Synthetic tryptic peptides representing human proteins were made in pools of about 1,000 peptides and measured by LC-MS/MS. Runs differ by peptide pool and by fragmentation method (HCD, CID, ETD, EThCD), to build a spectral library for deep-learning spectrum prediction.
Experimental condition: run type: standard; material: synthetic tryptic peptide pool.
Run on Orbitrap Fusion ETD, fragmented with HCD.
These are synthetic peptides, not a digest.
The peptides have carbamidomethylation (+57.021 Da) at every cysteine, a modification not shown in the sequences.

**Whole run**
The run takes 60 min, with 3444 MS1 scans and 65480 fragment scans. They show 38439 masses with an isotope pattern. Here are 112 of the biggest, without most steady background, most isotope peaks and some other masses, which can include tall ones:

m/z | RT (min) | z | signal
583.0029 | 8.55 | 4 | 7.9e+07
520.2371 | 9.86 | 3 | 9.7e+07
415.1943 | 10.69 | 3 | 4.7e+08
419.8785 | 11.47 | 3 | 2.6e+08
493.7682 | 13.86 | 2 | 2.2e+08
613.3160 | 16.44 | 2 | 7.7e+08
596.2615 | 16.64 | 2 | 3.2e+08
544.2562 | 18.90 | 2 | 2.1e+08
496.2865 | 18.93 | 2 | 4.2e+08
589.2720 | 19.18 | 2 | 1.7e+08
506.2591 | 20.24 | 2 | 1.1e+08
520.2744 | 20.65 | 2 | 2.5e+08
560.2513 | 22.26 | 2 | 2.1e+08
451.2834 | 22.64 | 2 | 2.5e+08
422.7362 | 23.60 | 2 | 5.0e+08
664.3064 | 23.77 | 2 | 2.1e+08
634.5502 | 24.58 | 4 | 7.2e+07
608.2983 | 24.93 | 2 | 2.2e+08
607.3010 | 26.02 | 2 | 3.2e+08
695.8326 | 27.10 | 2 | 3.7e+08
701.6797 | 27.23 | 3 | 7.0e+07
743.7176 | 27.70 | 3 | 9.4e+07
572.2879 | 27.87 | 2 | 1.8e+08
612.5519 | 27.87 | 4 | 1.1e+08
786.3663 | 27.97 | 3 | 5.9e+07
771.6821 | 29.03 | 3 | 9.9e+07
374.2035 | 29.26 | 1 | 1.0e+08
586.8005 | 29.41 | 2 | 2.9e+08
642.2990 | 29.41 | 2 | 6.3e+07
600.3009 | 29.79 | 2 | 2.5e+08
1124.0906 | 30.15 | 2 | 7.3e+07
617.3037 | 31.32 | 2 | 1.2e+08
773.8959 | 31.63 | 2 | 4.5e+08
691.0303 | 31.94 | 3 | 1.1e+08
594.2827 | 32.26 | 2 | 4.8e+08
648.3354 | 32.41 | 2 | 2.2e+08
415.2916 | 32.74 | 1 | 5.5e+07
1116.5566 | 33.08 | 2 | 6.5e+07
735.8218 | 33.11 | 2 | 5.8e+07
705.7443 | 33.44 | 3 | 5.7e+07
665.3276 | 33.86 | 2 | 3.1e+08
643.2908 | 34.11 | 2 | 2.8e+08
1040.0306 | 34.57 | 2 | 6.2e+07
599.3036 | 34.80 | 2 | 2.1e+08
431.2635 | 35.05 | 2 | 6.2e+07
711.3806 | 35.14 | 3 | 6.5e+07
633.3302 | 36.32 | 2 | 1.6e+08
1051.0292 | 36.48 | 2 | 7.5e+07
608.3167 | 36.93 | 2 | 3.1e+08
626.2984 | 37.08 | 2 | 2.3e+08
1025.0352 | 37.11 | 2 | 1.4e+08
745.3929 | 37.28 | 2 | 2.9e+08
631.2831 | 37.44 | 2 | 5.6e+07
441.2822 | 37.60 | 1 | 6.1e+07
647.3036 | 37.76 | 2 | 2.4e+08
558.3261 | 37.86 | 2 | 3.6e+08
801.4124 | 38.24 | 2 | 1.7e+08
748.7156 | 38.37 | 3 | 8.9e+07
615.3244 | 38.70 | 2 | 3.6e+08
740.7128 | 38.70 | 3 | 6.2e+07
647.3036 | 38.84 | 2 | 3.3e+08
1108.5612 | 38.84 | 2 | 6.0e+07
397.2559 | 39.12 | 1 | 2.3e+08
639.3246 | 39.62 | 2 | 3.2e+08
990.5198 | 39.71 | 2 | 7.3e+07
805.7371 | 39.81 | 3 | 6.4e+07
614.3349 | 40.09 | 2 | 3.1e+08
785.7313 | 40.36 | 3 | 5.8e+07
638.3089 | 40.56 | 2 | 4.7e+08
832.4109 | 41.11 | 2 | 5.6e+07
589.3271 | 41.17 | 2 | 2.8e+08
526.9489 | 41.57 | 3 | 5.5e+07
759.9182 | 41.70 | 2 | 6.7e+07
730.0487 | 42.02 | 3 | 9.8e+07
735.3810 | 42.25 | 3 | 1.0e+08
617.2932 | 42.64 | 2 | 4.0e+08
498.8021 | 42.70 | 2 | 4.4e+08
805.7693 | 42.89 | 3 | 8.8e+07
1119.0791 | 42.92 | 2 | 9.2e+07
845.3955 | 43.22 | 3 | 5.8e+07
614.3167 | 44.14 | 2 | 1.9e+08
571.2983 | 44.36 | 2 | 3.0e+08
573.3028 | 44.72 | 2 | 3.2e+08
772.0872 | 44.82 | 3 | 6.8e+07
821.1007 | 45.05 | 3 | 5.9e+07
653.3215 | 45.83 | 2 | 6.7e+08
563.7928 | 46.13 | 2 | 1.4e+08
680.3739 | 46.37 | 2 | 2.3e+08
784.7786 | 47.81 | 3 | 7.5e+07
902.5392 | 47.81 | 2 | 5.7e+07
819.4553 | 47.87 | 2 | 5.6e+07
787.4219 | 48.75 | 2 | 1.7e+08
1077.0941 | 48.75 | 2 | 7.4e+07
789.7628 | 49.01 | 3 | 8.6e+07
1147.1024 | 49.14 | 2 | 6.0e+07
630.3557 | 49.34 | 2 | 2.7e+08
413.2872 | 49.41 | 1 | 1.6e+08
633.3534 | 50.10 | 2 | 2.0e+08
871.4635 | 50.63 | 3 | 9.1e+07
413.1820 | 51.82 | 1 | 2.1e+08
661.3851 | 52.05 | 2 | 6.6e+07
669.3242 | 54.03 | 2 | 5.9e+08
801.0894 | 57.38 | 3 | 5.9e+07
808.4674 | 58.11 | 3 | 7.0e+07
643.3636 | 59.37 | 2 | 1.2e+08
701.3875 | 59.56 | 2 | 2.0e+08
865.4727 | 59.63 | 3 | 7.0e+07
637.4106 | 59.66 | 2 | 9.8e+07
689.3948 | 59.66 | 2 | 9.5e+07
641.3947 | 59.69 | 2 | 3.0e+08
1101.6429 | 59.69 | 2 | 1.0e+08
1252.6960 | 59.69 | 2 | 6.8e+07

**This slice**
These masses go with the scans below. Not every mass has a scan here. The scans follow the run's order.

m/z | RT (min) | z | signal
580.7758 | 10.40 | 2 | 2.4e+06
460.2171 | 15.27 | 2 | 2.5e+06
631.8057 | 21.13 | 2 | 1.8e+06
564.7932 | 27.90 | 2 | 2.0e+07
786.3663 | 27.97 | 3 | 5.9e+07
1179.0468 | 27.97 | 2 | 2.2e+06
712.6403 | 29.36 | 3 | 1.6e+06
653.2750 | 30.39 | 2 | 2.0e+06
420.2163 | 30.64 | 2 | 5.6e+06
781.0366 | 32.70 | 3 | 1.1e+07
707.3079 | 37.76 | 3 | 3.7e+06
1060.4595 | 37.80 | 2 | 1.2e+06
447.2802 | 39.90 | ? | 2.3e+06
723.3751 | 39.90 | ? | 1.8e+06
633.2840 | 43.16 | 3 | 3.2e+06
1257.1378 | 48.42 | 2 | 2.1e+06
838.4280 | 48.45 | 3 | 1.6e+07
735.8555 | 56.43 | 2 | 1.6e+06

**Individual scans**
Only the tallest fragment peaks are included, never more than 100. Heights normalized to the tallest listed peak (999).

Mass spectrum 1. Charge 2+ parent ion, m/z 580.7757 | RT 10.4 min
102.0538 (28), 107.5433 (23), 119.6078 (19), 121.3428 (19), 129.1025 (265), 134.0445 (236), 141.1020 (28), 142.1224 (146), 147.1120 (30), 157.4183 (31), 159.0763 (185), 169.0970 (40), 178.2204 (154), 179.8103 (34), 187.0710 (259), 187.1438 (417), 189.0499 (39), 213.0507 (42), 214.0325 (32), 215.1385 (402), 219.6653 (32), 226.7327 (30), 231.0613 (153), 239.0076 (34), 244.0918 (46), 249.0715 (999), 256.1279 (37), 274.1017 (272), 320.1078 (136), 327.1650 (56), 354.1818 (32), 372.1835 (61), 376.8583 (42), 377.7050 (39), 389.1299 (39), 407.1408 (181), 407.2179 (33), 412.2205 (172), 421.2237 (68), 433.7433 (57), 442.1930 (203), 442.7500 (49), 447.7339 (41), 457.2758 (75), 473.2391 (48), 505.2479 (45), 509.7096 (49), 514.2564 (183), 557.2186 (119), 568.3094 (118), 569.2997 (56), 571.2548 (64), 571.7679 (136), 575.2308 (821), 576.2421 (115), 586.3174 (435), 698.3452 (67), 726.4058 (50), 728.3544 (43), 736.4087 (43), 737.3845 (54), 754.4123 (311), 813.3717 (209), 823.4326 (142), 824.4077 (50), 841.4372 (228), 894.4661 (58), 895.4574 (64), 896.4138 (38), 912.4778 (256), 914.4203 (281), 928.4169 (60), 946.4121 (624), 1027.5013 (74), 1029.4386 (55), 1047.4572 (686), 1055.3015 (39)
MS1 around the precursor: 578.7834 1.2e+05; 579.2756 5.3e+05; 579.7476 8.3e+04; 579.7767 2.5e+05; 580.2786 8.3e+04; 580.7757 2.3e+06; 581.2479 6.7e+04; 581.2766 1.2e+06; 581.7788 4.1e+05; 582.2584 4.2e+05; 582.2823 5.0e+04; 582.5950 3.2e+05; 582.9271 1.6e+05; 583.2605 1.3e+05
Assigned peaks: 134.0445 (y1 +D) | 249.0715 (y2 +D) | 320.1078 (y3 +A) | 407.1408 (y4 +S) | 575.2308 (y6 +PA) | 946.4121 (y9 +KNE) | 1047.4572 (y10 +T) | 215.1385 (b2 +IT) | 457.2758 (b4 +KN) | 586.3174 (b5 +E) | 754.4123 (b7 +PA) | 377.7050 (b7++) | 841.4372 (b8 +S) | 421.2237 (b8++) | 912.4778 (b9 +A) | 1027.5013 (b10 +D) | 514.2564 (b10++) | 231.0613 (y2-H2O) | 389.1299 (y4-H2O) | 557.2186 (y6-H2O) | 1029.4386 (y10-H2O) | 568.3094 (b5-H2O) | 737.3845 (b7-NH3) | 823.4326 (b8-H2O) | 824.4077 (b8-NH3) | 412.2205 (b8-H2O++) | 894.4661 (b9-H2O) | 895.4574 (b9-NH3) | 447.7339 (b9-H2O++) | 505.2479 (b10-H2O++) | 187.1438 (a2) | 726.4058 (a7) | 571.7679 (precursor-H2O++) | 141.1020 (internal PA-CO) | 159.0763 (internal AS) | 169.0970 (internal PA) | 187.0710 (internal AD) | 244.0918 (internal NE) | 256.1279 (internal PAS) | 274.1017 (internal SAD) | 327.1650 (internal PASA) | 354.1818 (internal KNE-H2O) | 372.1835 (internal KNE) | 442.1930 (internal PASAD) | 473.2391 (internal TKNE) | 102.0538 (Imm-E) | 576.2421 (y6 iso1)
Candidate sequences:
1. ITKNEPASADD: 99%

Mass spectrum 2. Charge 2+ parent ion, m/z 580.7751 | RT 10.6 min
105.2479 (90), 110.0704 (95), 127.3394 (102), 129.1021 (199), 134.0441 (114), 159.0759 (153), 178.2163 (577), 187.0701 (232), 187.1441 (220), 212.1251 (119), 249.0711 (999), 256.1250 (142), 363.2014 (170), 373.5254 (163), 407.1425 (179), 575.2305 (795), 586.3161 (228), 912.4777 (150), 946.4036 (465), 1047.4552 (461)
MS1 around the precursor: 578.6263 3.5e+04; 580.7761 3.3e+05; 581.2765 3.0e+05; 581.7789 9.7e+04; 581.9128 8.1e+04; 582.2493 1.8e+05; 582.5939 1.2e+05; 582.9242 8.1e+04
Same precursor as scan 1 and at about the same time. Recurring here: that scan's b5, b9, y1, y2, y4, y6, y9 and y10.
Assigned peaks: 134.0441 (y1 +D) | 249.0711 (y2 +D) | 407.1425 (y4 +SA) | 575.2305 (y6 +PA) | 946.4036 (y9 +KNE) | 1047.4552 (y10 +T) | 586.3161 (b5) | 912.4777 (b9) | 187.1441 (a2) | 159.0759 (internal AS) | 187.0701 (internal AD) | 256.1250 (internal PAS)
Candidate sequences:
1. ITKNEPASADD: 99%

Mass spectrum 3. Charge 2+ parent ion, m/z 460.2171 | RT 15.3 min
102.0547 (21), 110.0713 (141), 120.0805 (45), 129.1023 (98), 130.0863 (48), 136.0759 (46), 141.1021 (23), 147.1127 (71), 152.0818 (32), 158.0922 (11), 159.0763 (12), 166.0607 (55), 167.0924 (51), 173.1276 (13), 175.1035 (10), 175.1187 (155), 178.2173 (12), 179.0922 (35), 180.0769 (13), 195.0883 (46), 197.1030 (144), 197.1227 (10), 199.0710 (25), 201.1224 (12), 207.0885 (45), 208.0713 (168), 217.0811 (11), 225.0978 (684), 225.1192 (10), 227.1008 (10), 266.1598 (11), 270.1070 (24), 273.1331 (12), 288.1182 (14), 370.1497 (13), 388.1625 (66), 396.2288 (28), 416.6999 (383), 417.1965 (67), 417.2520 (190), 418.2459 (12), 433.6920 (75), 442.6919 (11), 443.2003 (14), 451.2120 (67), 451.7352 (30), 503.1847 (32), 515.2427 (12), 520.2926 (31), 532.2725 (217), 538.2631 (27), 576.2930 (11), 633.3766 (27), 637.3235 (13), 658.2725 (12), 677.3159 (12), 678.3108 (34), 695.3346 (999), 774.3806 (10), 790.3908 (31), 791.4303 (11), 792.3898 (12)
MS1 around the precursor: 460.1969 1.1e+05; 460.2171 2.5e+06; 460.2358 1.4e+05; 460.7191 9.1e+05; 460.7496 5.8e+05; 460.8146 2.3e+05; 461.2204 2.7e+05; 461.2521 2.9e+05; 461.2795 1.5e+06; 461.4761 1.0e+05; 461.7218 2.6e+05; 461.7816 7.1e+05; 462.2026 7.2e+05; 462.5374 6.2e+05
Assigned peaks: 175.1187 (y1 +R) | 532.2725 (y4 +DLE) | 695.3346 (y5 +Y) | 416.6999 (y6++ +H) | 225.0978 (b2 +SH) | 388.1625 (b3 +Y) | 503.1847 (b4 +D) | 158.0922 (y1-NH3) | 515.2427 (y4-NH3) | 678.3108 (y5-NH3) | 207.0885 (b2-H2O) | 370.1497 (b3-H2O) | 197.1030 (a2) | 451.2120 (precursor-H2O++) | 102.0547 (Imm-E) | 110.0713 (Imm-H) | 136.0759 (Imm-Y) | 417.1965 (y6++ iso1)
Candidate sequences:
1. SHYDLER: 99%

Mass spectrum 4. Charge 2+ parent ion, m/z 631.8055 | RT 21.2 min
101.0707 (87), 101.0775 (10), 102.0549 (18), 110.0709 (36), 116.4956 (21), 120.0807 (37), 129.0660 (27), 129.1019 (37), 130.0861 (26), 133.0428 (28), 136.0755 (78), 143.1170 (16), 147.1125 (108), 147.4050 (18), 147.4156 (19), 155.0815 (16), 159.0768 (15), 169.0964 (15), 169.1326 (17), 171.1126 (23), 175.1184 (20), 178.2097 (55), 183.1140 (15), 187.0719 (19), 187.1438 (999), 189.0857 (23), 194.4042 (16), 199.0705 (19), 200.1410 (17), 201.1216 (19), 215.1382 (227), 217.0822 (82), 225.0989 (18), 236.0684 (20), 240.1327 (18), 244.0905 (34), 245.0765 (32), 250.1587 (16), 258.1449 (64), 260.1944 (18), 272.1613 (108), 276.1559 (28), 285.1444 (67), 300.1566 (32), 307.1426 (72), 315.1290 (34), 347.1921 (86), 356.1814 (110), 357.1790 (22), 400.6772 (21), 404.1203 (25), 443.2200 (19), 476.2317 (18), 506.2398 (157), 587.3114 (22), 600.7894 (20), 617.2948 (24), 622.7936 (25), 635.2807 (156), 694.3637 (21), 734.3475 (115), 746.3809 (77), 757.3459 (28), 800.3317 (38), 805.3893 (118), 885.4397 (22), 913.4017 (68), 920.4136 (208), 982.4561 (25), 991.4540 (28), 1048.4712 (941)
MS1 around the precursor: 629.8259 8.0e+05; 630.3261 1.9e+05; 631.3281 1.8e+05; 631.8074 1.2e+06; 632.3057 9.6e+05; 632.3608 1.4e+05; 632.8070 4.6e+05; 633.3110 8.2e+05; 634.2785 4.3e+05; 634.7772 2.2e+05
Assigned peaks: 147.1125 (y1 +K) | 307.1426 (y2 +C) | 506.2398 (y4 +AQ) | 635.2807 (y5 +E) | 734.3475 (y6 +V) | 805.3893 (y7 +A) | 920.4136 (y8 +D) | 991.4540 (y9 +A) | 1048.4712 (y10 +G) | 215.1382 (b2 +TI) | 272.1613 (b3 +G) | 129.1019 (y1-H2O) | 130.0861 (y1-NH3) | 187.1438 (a2) | 622.7936 (precursor-H2O++) | 129.0660 (internal GA) | 143.1170 (internal IG-CO) | 159.0768 (internal AD-CO) | 171.1126 (internal IG) | 187.0719 (internal AD) | 244.0905 (internal GAD) | 300.1566 (internal AVE) | 315.1290 (internal GADA) | 357.1790 (internal IGAD) | 101.0707 (Imm-Q) | 102.0549 (Imm-E) | 133.0428 (Imm-C(cam))
Candidate sequences:
1. TIGADAVEAQCK: 99%

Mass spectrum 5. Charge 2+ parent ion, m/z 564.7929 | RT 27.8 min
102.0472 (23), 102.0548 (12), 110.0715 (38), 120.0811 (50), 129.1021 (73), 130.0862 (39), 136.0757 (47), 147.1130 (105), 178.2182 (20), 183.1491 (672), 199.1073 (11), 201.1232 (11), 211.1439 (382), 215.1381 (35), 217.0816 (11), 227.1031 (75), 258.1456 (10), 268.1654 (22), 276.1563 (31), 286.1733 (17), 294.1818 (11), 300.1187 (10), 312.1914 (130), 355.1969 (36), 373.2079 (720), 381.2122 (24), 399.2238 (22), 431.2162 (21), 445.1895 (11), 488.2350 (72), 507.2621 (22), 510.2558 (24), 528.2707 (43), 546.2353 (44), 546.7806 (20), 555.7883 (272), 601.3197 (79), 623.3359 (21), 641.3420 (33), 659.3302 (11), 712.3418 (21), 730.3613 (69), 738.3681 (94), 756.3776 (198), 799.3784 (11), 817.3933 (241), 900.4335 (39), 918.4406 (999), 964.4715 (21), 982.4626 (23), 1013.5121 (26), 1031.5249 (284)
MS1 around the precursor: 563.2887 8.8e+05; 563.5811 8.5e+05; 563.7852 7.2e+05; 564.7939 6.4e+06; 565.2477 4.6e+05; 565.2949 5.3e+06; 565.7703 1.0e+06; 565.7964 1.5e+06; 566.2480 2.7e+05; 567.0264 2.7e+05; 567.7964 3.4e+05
Assigned peaks: 147.1130 (y1 +K) | 276.1563 (y2 +E) | 373.2079 (y3 +P) | 488.2350 (y4 +D) | 601.3197 (y5 +L) | 730.3613 (y6 +E) | 817.3933 (y7 +S) | 918.4406 (y8 +T) | 1031.5249 (y9 +L) | 211.1439 (b2 +PL) | 312.1914 (b3 +T) | 399.2238 (b4 +S) | 528.2707 (b5 +E) | 756.3776 (b7 +LD) | 129.1021 (y1-H2O) | 130.0862 (y1-NH3) | 258.1456 (y2-H2O) | 355.1969 (y3-H2O) | 799.3784 (y7-H2O) | 900.4335 (y8-H2O) | 1013.5121 (y9-H2O) | 507.2621 (y9-H2O++) | 294.1818 (b3-H2O) | 381.2122 (b4-H2O) | 510.2558 (b5-H2O) | 623.3359 (b6-H2O) | 738.3681 (b7-H2O) | 183.1491 (a2) | 555.7883 (precursor-H2O++) | 199.1073 (internal PE-CO) | 215.1381 (internal LT) | 217.0816 (internal SE) | 227.1031 (internal PE) | 431.2162 (internal LTSE) | 445.1895 (internal SELD) | 102.0548 (Imm-E)
Candidate sequences:
1. PLTSELDPEK: 99%

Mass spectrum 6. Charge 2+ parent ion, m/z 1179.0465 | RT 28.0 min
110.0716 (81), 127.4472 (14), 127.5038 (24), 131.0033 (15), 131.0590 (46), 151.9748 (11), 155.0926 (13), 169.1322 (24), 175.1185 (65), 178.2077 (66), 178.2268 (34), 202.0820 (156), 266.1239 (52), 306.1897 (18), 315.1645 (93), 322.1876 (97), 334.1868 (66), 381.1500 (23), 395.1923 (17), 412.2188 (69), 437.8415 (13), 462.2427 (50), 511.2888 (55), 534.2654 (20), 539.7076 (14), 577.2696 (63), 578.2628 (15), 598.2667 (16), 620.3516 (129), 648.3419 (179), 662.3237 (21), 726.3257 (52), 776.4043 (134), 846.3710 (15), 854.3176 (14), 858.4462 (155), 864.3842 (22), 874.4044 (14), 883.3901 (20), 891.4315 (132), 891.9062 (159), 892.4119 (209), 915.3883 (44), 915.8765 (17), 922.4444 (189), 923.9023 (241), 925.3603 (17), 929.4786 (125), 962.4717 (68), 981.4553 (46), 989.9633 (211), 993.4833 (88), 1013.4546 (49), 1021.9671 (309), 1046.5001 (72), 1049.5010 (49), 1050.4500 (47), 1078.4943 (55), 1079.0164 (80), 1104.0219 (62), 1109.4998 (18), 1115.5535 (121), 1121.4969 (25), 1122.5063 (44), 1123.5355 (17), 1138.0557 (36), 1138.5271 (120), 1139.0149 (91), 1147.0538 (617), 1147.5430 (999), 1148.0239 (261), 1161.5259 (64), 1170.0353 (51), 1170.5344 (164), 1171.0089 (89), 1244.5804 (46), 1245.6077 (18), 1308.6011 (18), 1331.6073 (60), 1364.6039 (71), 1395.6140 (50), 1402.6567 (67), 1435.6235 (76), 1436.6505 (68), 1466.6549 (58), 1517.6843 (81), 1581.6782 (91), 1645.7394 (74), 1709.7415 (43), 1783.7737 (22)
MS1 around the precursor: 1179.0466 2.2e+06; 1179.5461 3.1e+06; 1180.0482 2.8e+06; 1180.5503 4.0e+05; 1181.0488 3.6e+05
Assigned peaks: 175.1185 (y1 +R) | 322.1876 (y2 +F) | 598.2667 (y4 +M(+15.99)E) | 726.3257 (y5 +Q) | 922.4444 (y7 +PV) | 993.4833 (y8 +A) | 1122.5063 (y9 +E) | 1308.6011 (y11 +EG) | 1395.6140 (y12 +S) | 1466.6549 (y13 +A) | 1581.6782 (y14 +D) | 1709.7415 (y15 +Q) | 923.9023 (y16++ +H) | 1021.9671 (y18++ +PV) | 1078.4943 (y19++ +L) | 202.0820 (b2 +SN) | 315.1645 (b3 +L) | 412.2188 (b4 +P) | 511.2888 (b5 +V) | 648.3419 (b6 +H) | 776.4043 (b7 +Q) | 891.4315 (b8 +D) | 962.4717 (b9 +A) | 1049.5010 (b10 +S) | 1364.6039 (b13 +EGE) | 1435.6235 (b14 +A) | 534.2654 (y4-CH4SO) | 662.3237 (y5-CH4SO) | 858.4462 (y7-CH4SO) | 929.4786 (y8-CH4SO) | 1115.5535 (y10-CH4SO) | 1244.5804 (y11-CH4SO) | 1331.6073 (y12-CH4SO) | 1402.6567 (y13-CH4SO) | 1517.6843 (y14-CH4SO) | 1645.7394 (y15-CH4SO) | 846.3710 (y15-H2O++) | 891.9062 (y16-CH4SO++) | 915.3883 (y16-NH3++) | 989.9633 (y18-CH4SO++) | 1013.4546 (y18-NH3++) | 1046.5001 (y19-CH4SO++) | 395.1923 (b4-NH3) | 874.4044 (b8-NH3) | 1161.5259 (b11-NH3) | 620.3516 (a6) | 1147.0538 (precursor-CH4SO++) | 1170.0353 (precursor-H2O++) | 1170.5344 (precursor-NH3++) | 334.1868 (internal PVH) | 381.1500 (internal HQD) | 462.2427 (internal PVHQ) | 577.2696 (internal PVHQD) | 110.0716 (Imm-H) | 578.2628 (internal PVHQD iso1) | 892.4119 (y16-CH4SO++ iso1) | 915.8765 (y16-NH3++ iso1) | 1147.5430 (precursor-CH4SO++ iso1) | 1436.6505 (b14 iso1)
Candidate sequences:
1. SNLPVHQDASEGEAPVQM(+15.99)EFR: 99%

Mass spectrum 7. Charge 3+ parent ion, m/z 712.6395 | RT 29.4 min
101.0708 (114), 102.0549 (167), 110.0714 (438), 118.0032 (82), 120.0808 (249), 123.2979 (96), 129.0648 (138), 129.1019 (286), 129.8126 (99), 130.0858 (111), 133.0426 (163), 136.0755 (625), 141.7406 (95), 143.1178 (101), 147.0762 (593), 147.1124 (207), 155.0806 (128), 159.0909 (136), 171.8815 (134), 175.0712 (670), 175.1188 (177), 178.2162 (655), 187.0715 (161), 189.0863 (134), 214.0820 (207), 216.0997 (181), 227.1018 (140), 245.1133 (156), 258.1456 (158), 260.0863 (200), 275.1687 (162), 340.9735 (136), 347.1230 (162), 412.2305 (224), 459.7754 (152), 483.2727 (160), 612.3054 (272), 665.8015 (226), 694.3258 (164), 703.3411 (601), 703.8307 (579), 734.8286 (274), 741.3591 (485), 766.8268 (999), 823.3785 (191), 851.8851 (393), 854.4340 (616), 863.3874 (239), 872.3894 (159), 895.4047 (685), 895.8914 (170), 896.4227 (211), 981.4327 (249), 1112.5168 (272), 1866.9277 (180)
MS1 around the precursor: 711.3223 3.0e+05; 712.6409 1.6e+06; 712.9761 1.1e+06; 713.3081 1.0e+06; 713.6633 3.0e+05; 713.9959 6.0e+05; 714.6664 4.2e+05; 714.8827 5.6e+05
Assigned peaks: 147.1124 (y1 +K) | 275.1687 (y2 +Q) | 412.2305 (y3 +H) | 483.2727 (y4 +A) | 612.3054 (y5 +E) | 741.3591 (y6 +E) | 854.4340 (y7 +L) | 1112.5168 (y9 +EE) | 665.8015 (y11++ +AM(+15.99)) | 766.8268 (y13++ +SD) | 823.3785 (y14++ +I) | 851.8851 (y15++ +G) | 895.4047 (y16++ +S) | 981.4327 (y18++ +GD) | 175.0712 (b2 +SS) | 347.1230 (b4 +GD) | 129.1019 (y1-H2O) | 130.0858 (y1-NH3) | 258.1456 (y2-NH3) | 734.8286 (y13-CH4SO++) | 214.0820 (b3-H2O) | 147.0762 (a2) | 187.0715 (internal DA) | 260.0863 (internal SGD) | 101.0708 (Imm-Q) | 102.0549 (Imm-E) | 110.0714 (Imm-H) | 895.8914 (y16++ iso1)
Candidate sequences:
1. SSGDSGISDAM(+15.99)EELEEAHQK: 99%

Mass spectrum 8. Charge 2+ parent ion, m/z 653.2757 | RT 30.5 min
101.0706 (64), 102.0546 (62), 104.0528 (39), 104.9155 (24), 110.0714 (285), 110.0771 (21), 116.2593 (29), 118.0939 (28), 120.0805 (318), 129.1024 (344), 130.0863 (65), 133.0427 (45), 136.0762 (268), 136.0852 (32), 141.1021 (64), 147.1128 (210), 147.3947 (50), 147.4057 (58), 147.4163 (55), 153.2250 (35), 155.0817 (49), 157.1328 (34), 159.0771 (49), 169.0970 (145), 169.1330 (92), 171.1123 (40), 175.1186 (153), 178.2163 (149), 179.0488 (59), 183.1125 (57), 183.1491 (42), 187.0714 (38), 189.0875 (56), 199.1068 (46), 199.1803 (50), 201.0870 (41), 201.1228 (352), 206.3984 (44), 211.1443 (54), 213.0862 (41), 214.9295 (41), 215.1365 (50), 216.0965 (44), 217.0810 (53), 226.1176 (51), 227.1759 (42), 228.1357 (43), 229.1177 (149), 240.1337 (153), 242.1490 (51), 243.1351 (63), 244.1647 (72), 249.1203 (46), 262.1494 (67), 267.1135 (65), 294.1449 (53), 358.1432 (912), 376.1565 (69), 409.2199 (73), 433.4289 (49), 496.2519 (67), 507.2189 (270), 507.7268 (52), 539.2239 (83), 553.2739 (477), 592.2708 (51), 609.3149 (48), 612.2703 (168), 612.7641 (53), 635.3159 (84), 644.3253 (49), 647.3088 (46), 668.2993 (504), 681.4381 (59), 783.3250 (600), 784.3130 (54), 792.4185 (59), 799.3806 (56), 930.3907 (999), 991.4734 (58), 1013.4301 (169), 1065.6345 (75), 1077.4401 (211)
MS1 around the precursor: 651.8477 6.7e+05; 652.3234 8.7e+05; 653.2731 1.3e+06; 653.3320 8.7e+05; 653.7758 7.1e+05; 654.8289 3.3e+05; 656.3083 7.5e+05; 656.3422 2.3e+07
Assigned peaks: 175.1186 (y1 +R) | 262.1494 (y2 +S) | 409.2199 (y3 +F) | 496.2519 (y4 +S) | 553.2739 (y5 +G) | 668.2993 (y6 +D) | 783.3250 (y7 +D) | 930.3907 (y8 +F) | 1077.4401 (y9 +M(+15.99)) | 539.2239 (y9++) | 229.1177 (b2 +EV) | 376.1565 (b3 +M(+15.99)) | 1013.4301 (y9-CH4SO) | 507.2189 (y9-CH4SO++) | 358.1432 (b3-H2O) | 102.0546 (a1) | 201.1228 (a2) | 104.0528 (Imm-M) | 120.0805 (Imm-F) | 507.7268 (y9-CH4SO++ iso1)
Candidate sequences:
1. EVM(+15.99)FDDGSFSR: 99%

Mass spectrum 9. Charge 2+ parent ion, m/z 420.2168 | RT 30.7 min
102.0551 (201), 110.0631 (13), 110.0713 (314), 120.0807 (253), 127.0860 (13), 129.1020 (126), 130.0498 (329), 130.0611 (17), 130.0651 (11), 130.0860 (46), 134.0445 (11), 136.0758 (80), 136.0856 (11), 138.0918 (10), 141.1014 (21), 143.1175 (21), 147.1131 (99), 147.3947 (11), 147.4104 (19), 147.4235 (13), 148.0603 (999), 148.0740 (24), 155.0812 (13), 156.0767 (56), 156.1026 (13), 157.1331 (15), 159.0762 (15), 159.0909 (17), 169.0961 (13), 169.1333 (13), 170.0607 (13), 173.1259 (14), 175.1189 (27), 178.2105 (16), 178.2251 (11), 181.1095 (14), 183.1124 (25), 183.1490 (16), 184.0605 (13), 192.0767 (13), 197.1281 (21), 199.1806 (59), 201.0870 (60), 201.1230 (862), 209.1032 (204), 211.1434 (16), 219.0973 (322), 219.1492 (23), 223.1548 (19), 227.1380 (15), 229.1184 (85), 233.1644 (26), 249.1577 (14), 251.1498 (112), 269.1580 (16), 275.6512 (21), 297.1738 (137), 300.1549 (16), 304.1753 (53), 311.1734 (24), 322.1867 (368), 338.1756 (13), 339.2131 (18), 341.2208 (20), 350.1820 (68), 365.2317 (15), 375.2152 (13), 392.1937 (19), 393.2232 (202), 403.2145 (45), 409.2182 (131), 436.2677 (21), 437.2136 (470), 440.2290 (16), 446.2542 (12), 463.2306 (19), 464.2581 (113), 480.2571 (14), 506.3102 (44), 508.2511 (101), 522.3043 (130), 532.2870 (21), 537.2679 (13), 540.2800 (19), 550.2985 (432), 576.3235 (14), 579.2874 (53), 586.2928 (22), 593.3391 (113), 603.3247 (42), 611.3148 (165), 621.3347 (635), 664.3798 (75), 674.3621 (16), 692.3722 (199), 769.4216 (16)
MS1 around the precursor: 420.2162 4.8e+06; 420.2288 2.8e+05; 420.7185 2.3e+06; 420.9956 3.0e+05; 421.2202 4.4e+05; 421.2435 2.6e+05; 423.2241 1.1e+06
Assigned peaks: 148.0603 (y1 +E) | 219.0973 (y2 +A) | 403.2145 (y4 +LA) | 540.2800 (y5 +H) | 611.3148 (y6 +A) | 229.1184 (b2 +DL) | 300.1549 (b3 +A) | 437.2136 (b4 +H) | 550.2985 (b5 +L) | 275.6512 (b5++) | 621.3347 (b6 +A) | 311.1734 (b6++) | 692.3722 (b7 +A) | 130.0498 (y1-H2O) | 201.0870 (y2-H2O) | 532.2870 (b5-H2O) | 603.3247 (b6-H2O) | 674.3621 (b7-H2O) | 201.1230 (a2) | 409.2182 (a4) | 522.3043 (a5) | 593.3391 (a6) | 664.3798 (a7) | 181.1095 (internal AH-CO) | 209.1032 (internal AH) | 223.1548 (internal HL-CO) | 251.1498 (internal HL) | 322.1867 (internal LAH) | 393.2232 (internal AHLA) | 102.0551 (Imm-E) | 110.0713 (Imm-H)
Candidate sequences:
1. DLAHLAAE: 99%

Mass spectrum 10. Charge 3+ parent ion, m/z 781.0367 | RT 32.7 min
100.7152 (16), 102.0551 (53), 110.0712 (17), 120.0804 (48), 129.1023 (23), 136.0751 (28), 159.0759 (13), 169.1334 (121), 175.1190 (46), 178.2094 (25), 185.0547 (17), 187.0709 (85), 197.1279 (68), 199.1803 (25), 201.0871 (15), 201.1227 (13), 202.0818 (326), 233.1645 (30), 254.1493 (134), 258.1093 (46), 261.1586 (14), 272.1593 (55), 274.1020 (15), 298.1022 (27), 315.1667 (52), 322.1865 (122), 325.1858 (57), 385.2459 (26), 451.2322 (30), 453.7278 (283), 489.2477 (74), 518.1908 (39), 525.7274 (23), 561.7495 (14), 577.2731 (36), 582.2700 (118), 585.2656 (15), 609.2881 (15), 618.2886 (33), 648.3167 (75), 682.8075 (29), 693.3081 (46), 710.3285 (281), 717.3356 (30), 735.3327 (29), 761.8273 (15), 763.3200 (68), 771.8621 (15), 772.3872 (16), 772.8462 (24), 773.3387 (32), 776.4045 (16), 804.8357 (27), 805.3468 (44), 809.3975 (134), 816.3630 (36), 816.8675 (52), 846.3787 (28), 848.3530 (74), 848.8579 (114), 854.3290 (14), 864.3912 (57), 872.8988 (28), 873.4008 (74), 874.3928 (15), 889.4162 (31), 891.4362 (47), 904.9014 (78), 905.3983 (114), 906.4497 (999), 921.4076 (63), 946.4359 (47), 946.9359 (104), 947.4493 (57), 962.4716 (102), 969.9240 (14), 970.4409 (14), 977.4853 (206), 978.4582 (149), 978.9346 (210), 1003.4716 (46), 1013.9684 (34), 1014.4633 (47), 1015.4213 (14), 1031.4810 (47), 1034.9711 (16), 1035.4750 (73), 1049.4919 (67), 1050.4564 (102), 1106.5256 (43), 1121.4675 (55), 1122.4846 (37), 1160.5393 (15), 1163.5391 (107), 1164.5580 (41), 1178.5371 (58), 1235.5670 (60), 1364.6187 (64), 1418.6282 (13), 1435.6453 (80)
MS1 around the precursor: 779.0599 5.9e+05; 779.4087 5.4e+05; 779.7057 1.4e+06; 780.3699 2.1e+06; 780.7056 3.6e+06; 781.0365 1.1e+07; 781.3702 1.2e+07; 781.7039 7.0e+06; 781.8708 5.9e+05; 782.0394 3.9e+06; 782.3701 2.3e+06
Relative to scan 6, the neutral mass is about 15.99 Da lighter. Shared peaks include scan 6's b7, b8, b9, b10, b13, b14, y1 and y2. Shifted by that mass: that scan's y4 to 582.2700, y5 to 710.3285, y7 to 906.4497, y8 to 977.4853, y9 to 1106.5256.
Assigned peaks: 175.1190 (y1 +R) | 322.1865 (y2 +F) | 451.2322 (y3 +E) | 582.2700 (y4 +M) | 710.3285 (y5 +Q) | 809.3975 (y6 +V) | 906.4497 (y7 +P) | 453.7278 (y7++) | 977.4853 (y8 +A) | 489.2477 (y8++) | 1106.5256 (y9 +E) | 1163.5391 (y10 +G) | 1013.9684 (y18++) | 202.0818 (b2 +SN) | 315.1667 (b3 +L) | 776.4045 (b7) | 891.4362 (b8 +D) | 962.4716 (b9 +A) | 1049.4919 (b10 +S) | 1178.5371 (b11 +E) | 1235.5670 (b12 +G) | 618.2886 (b12++) | 1364.6187 (b13 +E) | 682.8075 (b13++) | 1435.6453 (b14 +A) | 693.3081 (y5-NH3) | 889.4162 (y7-NH3) | 185.0547 (b2-NH3) | 1031.4810 (b10-H2O) | 1160.5393 (b11-H2O) | 609.2881 (b12-H2O++) | 1418.6282 (b14-NH3) | 159.0759 (internal AS) | 169.1334 (internal PV-CO) | 187.0709 (internal DA) | 197.1279 (internal PV) | 201.0871 (internal EA) | 258.1093 (internal GEA) | 274.1020 (internal DAS) | 325.1858 (internal NLP) | 577.2731 (internal PVHQD) | 585.2656 (internal PVQME) | 648.3167 (internal PVHQDA) | 102.0551 (Imm-E) | 110.0712 (Imm-H) | 120.0804 (Imm-F) | 1014.4633 (y18++ iso1) | 1164.5580 (y10 iso1)
Candidate sequences:
1. SNLPVHQDASEGEAPVQMEFR: 99%

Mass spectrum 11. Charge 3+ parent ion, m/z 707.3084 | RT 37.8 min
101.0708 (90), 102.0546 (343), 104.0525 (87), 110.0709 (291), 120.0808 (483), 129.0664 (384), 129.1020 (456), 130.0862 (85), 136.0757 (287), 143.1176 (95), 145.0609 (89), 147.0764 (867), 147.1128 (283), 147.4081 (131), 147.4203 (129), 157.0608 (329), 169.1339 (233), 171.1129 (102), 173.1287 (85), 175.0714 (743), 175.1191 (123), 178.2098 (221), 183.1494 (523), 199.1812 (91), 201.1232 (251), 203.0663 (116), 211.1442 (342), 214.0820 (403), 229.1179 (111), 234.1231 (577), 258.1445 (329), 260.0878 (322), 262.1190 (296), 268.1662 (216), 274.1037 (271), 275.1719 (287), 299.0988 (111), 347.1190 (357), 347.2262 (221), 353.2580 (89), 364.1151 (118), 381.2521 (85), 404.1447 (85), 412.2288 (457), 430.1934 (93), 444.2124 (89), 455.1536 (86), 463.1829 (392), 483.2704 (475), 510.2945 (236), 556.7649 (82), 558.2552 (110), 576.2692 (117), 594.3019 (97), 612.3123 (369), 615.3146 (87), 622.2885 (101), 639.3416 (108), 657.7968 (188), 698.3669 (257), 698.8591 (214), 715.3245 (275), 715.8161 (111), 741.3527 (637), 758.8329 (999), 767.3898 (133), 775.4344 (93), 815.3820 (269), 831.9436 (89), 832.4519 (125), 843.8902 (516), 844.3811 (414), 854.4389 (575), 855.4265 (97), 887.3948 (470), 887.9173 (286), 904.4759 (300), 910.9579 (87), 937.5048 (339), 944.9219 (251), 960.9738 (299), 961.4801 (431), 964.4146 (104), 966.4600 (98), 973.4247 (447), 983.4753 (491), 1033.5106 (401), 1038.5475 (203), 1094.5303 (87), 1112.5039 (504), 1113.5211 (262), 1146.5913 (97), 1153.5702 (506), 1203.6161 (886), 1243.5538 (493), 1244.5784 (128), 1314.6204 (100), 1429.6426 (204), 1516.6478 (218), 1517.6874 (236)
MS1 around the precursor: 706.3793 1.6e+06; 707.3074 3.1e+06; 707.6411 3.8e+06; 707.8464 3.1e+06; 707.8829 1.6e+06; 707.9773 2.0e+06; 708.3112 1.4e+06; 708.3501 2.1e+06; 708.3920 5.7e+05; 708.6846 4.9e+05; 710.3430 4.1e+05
Relative to scan 7, the neutral mass is about 15.99 Da lighter. Recurring here: that scan's y1, y2, y3, y4, y5, y6, y7 and y9. Shifted by that mass, divided by the ion's charge: that scan's y11++ to 657.7968, y13++ to 758.8329, y14++ to 815.3820, y15++ to 843.8902, y16++ to 887.3948.
Assigned peaks: 147.1128 (y1 +K) | 275.1719 (y2 +Q) | 412.2288 (y3 +H) | 483.2704 (y4 +A) | 612.3123 (y5 +E) | 741.3527 (y6 +E) | 854.4389 (y7 +L) | 983.4753 (y8 +E) | 1112.5039 (y9 +E) | 556.7649 (y9++) | 1243.5538 (y10 +M) | 622.2885 (y10++) | 1314.6204 (y11 +A) | 657.7968 (y11++) | 1429.6426 (y12 +D) | 715.3245 (y12++) | 1516.6478 (y13 +S) | 758.8329 (y13++) | 815.3820 (y14++ +I) | 843.8902 (y15++ +G) | 887.3948 (y16++ +S) | 944.9219 (y17++ +D) | 973.4247 (y18++ +G) | 175.0714 (b2 +SS) | 347.1190 (b4 +GD) | 129.1020 (y1-H2O) | 130.0862 (y1-NH3) | 258.1445 (y2-NH3) | 594.3019 (y5-H2O) | 966.4600 (y8-NH3) | 1094.5303 (y9-H2O) | 964.4146 (y18-H2O++) | 157.0608 (b2-H2O) | 214.0820 (b3-H2O) | 147.0764 (a2) | 143.1176 (internal GI-CO) | 145.0609 (internal SG) | 171.1129 (internal GI) | 173.1287 (internal IS-CO) | 201.1232 (internal IS) | 203.0663 (internal DS) | 260.0878 (internal SGD) | 274.1037 (internal SDA) | 101.0708 (Imm-Q) | 102.0546 (Imm-E) | 104.0525 (Imm-M) | 110.0709 (Imm-H) | 715.8161 (y12++ iso1) | 844.3811 (y15++ iso1) | 1113.5211 (y9 iso1)
Candidate sequences:
1. SSGDSGISDAMEELEEAHQK: 99%

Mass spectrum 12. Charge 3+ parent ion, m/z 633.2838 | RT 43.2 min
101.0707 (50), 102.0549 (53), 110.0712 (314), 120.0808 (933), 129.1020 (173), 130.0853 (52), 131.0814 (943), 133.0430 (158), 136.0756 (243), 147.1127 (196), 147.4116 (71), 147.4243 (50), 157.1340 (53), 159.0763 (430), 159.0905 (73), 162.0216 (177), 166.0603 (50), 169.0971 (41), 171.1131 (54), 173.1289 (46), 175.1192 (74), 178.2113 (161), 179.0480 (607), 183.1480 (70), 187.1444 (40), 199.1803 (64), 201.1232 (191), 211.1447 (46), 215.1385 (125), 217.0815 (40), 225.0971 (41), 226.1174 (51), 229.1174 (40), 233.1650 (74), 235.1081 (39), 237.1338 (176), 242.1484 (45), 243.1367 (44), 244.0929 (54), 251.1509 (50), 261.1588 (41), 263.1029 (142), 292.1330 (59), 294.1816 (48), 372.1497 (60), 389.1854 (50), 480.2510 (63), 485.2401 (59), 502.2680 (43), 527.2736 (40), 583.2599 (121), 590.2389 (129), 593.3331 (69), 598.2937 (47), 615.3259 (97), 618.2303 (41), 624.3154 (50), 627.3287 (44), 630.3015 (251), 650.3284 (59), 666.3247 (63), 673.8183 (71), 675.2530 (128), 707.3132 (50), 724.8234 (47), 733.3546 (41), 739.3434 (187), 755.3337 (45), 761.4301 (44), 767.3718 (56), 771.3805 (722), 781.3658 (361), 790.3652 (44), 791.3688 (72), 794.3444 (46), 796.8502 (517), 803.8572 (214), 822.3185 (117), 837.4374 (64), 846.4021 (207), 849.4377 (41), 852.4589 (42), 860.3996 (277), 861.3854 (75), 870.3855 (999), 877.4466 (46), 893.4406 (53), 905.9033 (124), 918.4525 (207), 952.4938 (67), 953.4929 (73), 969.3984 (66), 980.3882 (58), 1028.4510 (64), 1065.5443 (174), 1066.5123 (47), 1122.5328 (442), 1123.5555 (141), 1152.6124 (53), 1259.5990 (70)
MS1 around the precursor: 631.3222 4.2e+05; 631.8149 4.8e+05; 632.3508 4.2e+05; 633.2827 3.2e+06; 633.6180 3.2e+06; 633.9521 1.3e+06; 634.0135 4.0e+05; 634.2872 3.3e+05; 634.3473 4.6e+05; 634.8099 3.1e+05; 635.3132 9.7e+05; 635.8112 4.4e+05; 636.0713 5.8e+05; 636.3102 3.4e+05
Assigned peaks: 179.0480 (y1 +C) | 292.1330 (y2 +I) | 389.1854 (y3 +P) | 771.3805 (y6 +PRE) | 918.4525 (y7 +F) | 1122.5328 (y9 +GF) | 1259.5990 (y10 +H) | 630.3015 (y10++) | 673.8183 (y11++ +S) | 739.3434 (y12++ +M) | 796.8502 (y13++ +D) | 870.3855 (y14++ +F) | 905.9033 (y15++ +A) | 159.0763 (b2 +SA) | 980.3882 (b9) | 755.3337 (b13++) | 803.8572 (b14++ +P) | 860.3996 (b15++ +I) | 861.3854 (y14-H2O++) | 131.0814 (a2) | 183.1480 (internal PI-CO) | 211.1447 (internal PI) | 225.0971 (internal SH) | 235.1081 (internal FD-CO) | 263.1029 (internal FD) | 480.2510 (internal PREP) | 593.3331 (internal PREPI) | 102.0549 (Imm-E) | 110.0712 (Imm-H) | 120.0808 (Imm-F) | 133.0430 (Imm-C(cam))
Candidate sequences:
1. SAFDMSHGFFPREPIC: 99%

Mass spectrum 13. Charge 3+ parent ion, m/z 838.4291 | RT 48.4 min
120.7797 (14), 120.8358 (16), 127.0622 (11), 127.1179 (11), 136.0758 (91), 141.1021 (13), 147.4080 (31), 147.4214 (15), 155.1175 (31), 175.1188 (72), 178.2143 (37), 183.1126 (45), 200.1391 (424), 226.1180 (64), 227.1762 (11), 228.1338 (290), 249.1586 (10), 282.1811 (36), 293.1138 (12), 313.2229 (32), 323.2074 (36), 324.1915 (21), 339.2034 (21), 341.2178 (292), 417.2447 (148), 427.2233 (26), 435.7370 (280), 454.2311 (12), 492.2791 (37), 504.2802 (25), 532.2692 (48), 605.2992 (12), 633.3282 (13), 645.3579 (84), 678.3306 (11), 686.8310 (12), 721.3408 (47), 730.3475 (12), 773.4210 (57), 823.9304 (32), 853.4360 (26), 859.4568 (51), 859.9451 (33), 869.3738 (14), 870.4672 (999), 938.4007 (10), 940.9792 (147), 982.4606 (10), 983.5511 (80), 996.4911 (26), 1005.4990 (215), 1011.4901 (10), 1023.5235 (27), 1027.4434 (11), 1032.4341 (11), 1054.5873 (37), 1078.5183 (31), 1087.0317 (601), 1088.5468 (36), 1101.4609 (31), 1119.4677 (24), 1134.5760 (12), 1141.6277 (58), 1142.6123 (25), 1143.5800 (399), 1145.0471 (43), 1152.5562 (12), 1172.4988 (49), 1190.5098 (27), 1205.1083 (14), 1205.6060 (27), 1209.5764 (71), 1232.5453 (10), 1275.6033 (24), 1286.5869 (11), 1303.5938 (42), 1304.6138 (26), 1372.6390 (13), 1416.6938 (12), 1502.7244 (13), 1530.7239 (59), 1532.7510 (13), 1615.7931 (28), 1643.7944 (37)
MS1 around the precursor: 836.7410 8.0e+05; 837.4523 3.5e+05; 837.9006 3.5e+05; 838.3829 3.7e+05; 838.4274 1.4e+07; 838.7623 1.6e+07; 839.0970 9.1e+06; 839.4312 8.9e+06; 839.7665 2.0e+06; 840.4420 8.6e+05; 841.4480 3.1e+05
Assigned peaks: 175.1188 (y1 +R) | 417.2447 (y3 +IE) | 532.2692 (y4 +D) | 645.3579 (y5 +L) | 773.4210 (y6 +Q) | 870.4672 (y7 +P) | 435.7370 (y7++) | 983.5511 (y8 +L) | 492.2791 (y8++) | 1054.5873 (y9 +A) | 1141.6277 (y10 +S) | 823.9304 (y14++) | 859.4568 (y15++ +A) | 940.9792 (y16++ +Y) | 1005.4990 (y17++ +E) | 1087.0317 (y18++ +Y) | 1143.5800 (y19++ +L) | 228.1338 (b2 +NL) | 341.2178 (b3 +L) | 504.2802 (b4 +Y) | 633.3282 (b5 +E) | 1023.5235 (b8 +YAR) | 1152.5562 (b9 +E) | 1209.5764 (b10 +G) | 605.2992 (b10++) | 1372.6390 (b11 +Y) | 686.8310 (b11++) | 730.3475 (b12++ +S) | 1530.7239 (b13 +A) | 1643.7944 (b14 +L) | 853.4360 (y7-NH3) | 427.2233 (y7-NH3++) | 996.4911 (y17-H2O++) | 1078.5183 (y18-NH3++) | 323.2074 (b3-H2O) | 324.1915 (b3-NH3) | 721.3408 (b12-H2O++) | 200.1391 (a2) | 313.2229 (a3) | 1502.7244 (a13) | 1615.7931 (a14) | 226.1180 (internal PQ) | 227.1762 (internal LL) | 282.1811 (internal ALP) | 293.1138 (internal YE) | 339.2034 (internal LPQ) | 454.2311 (internal PQLD) | 136.0758 (Imm-Y) | 859.9451 (y15++ iso1) | 1142.6123 (y10 iso1)
Candidate sequences:
1. NLLYEYAREGYSALPQLDIER: 99%

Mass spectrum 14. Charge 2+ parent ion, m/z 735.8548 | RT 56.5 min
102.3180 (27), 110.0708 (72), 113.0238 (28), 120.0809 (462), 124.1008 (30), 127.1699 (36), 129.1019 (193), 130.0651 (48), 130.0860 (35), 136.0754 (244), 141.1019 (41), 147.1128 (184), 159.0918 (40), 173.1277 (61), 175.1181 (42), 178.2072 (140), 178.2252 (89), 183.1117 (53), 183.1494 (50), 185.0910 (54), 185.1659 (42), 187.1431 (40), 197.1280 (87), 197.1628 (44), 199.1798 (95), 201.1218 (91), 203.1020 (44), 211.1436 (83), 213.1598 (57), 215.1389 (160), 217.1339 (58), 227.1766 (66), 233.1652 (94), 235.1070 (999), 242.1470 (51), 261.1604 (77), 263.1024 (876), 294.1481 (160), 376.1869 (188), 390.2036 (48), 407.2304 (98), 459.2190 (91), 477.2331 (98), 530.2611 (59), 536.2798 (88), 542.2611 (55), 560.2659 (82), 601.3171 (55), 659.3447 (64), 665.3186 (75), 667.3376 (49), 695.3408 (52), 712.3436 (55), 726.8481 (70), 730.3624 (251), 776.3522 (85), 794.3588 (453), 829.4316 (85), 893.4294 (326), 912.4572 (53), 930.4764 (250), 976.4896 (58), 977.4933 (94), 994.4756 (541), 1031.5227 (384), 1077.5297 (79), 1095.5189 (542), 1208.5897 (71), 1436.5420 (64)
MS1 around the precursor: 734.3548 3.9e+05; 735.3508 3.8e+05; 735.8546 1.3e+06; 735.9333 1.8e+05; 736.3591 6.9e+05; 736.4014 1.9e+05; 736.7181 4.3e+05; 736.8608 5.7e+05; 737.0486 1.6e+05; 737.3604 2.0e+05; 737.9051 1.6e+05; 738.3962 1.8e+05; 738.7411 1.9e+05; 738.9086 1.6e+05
Assigned peaks: 147.1128 (y1 +K) | 294.1481 (y2 +M(+15.99)) | 407.2304 (y3 +L) | 536.2798 (y4 +E) | 665.3186 (y5 +E) | 794.3588 (y6 +E) | 893.4294 (y7 +V) | 994.4756 (y8 +T) | 1095.5189 (y9 +T) | 263.1024 (b2 +DF) | 376.1869 (b3 +L) | 477.2331 (b4 +T) | 129.1019 (y1-H2O) | 130.0860 (y1-NH3) | 390.2036 (y3-NH3) | 601.3171 (y5-CH4SO) | 730.3624 (y6-CH4SO) | 776.3522 (y6-H2O) | 829.4316 (y7-CH4SO) | 930.4764 (y8-CH4SO) | 1031.5227 (y9-CH4SO) | 459.2190 (b4-H2O) | 560.2659 (b5-H2O) | 659.3447 (b6-H2O) | 235.1070 (a2) | 726.8481 (precursor-H2O++) | 173.1277 (internal TV-CO) | 183.1117 (internal TV-H2O) | 185.0910 (internal TT-H2O) | 187.1431 (internal LT-CO) | 197.1280 (internal LT-H2O) | 201.1218 (internal TV) | 203.1020 (internal TT) | 215.1389 (internal LT) | 233.1652 (internal FL-CO) | 261.1604 (internal FL) | 120.0809 (Imm-F)
Candidate sequences:
1. DFLTTVEEELM(+15.99)K: 99%

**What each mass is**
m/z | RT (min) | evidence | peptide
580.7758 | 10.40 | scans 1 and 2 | ITKNEPASADD
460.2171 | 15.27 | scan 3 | SHYDLER
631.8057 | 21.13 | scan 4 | TIGADAVEAQCK
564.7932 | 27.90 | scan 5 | PLTSELDPEK
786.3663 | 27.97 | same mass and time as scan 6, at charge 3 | SNLPVHQDASEGEAPVQM(+15.99)EFR
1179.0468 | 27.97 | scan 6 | SNLPVHQDASEGEAPVQM(+15.99)EFR
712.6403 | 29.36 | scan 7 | SSGDSGISDAM(+15.99)EELEEAHQK
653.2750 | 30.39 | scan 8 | EVM(+15.99)FDDGSFSR
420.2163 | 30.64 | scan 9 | DLAHLAAE
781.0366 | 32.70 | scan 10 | SNLPVHQDASEGEAPVQMEFR
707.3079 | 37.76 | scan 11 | SSGDSGISDAMEELEEAHQK
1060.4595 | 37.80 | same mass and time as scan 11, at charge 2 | SSGDSGISDAMEELEEAHQK
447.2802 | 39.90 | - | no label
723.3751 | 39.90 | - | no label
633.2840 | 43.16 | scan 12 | SAFDMSHGFFPREPIC
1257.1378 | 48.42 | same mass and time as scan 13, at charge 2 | NLLYEYAREGYSALPQLDIER
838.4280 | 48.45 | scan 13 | NLLYEYAREGYSALPQLDIER
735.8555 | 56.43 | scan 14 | DFLTTVEEELM(+15.99)K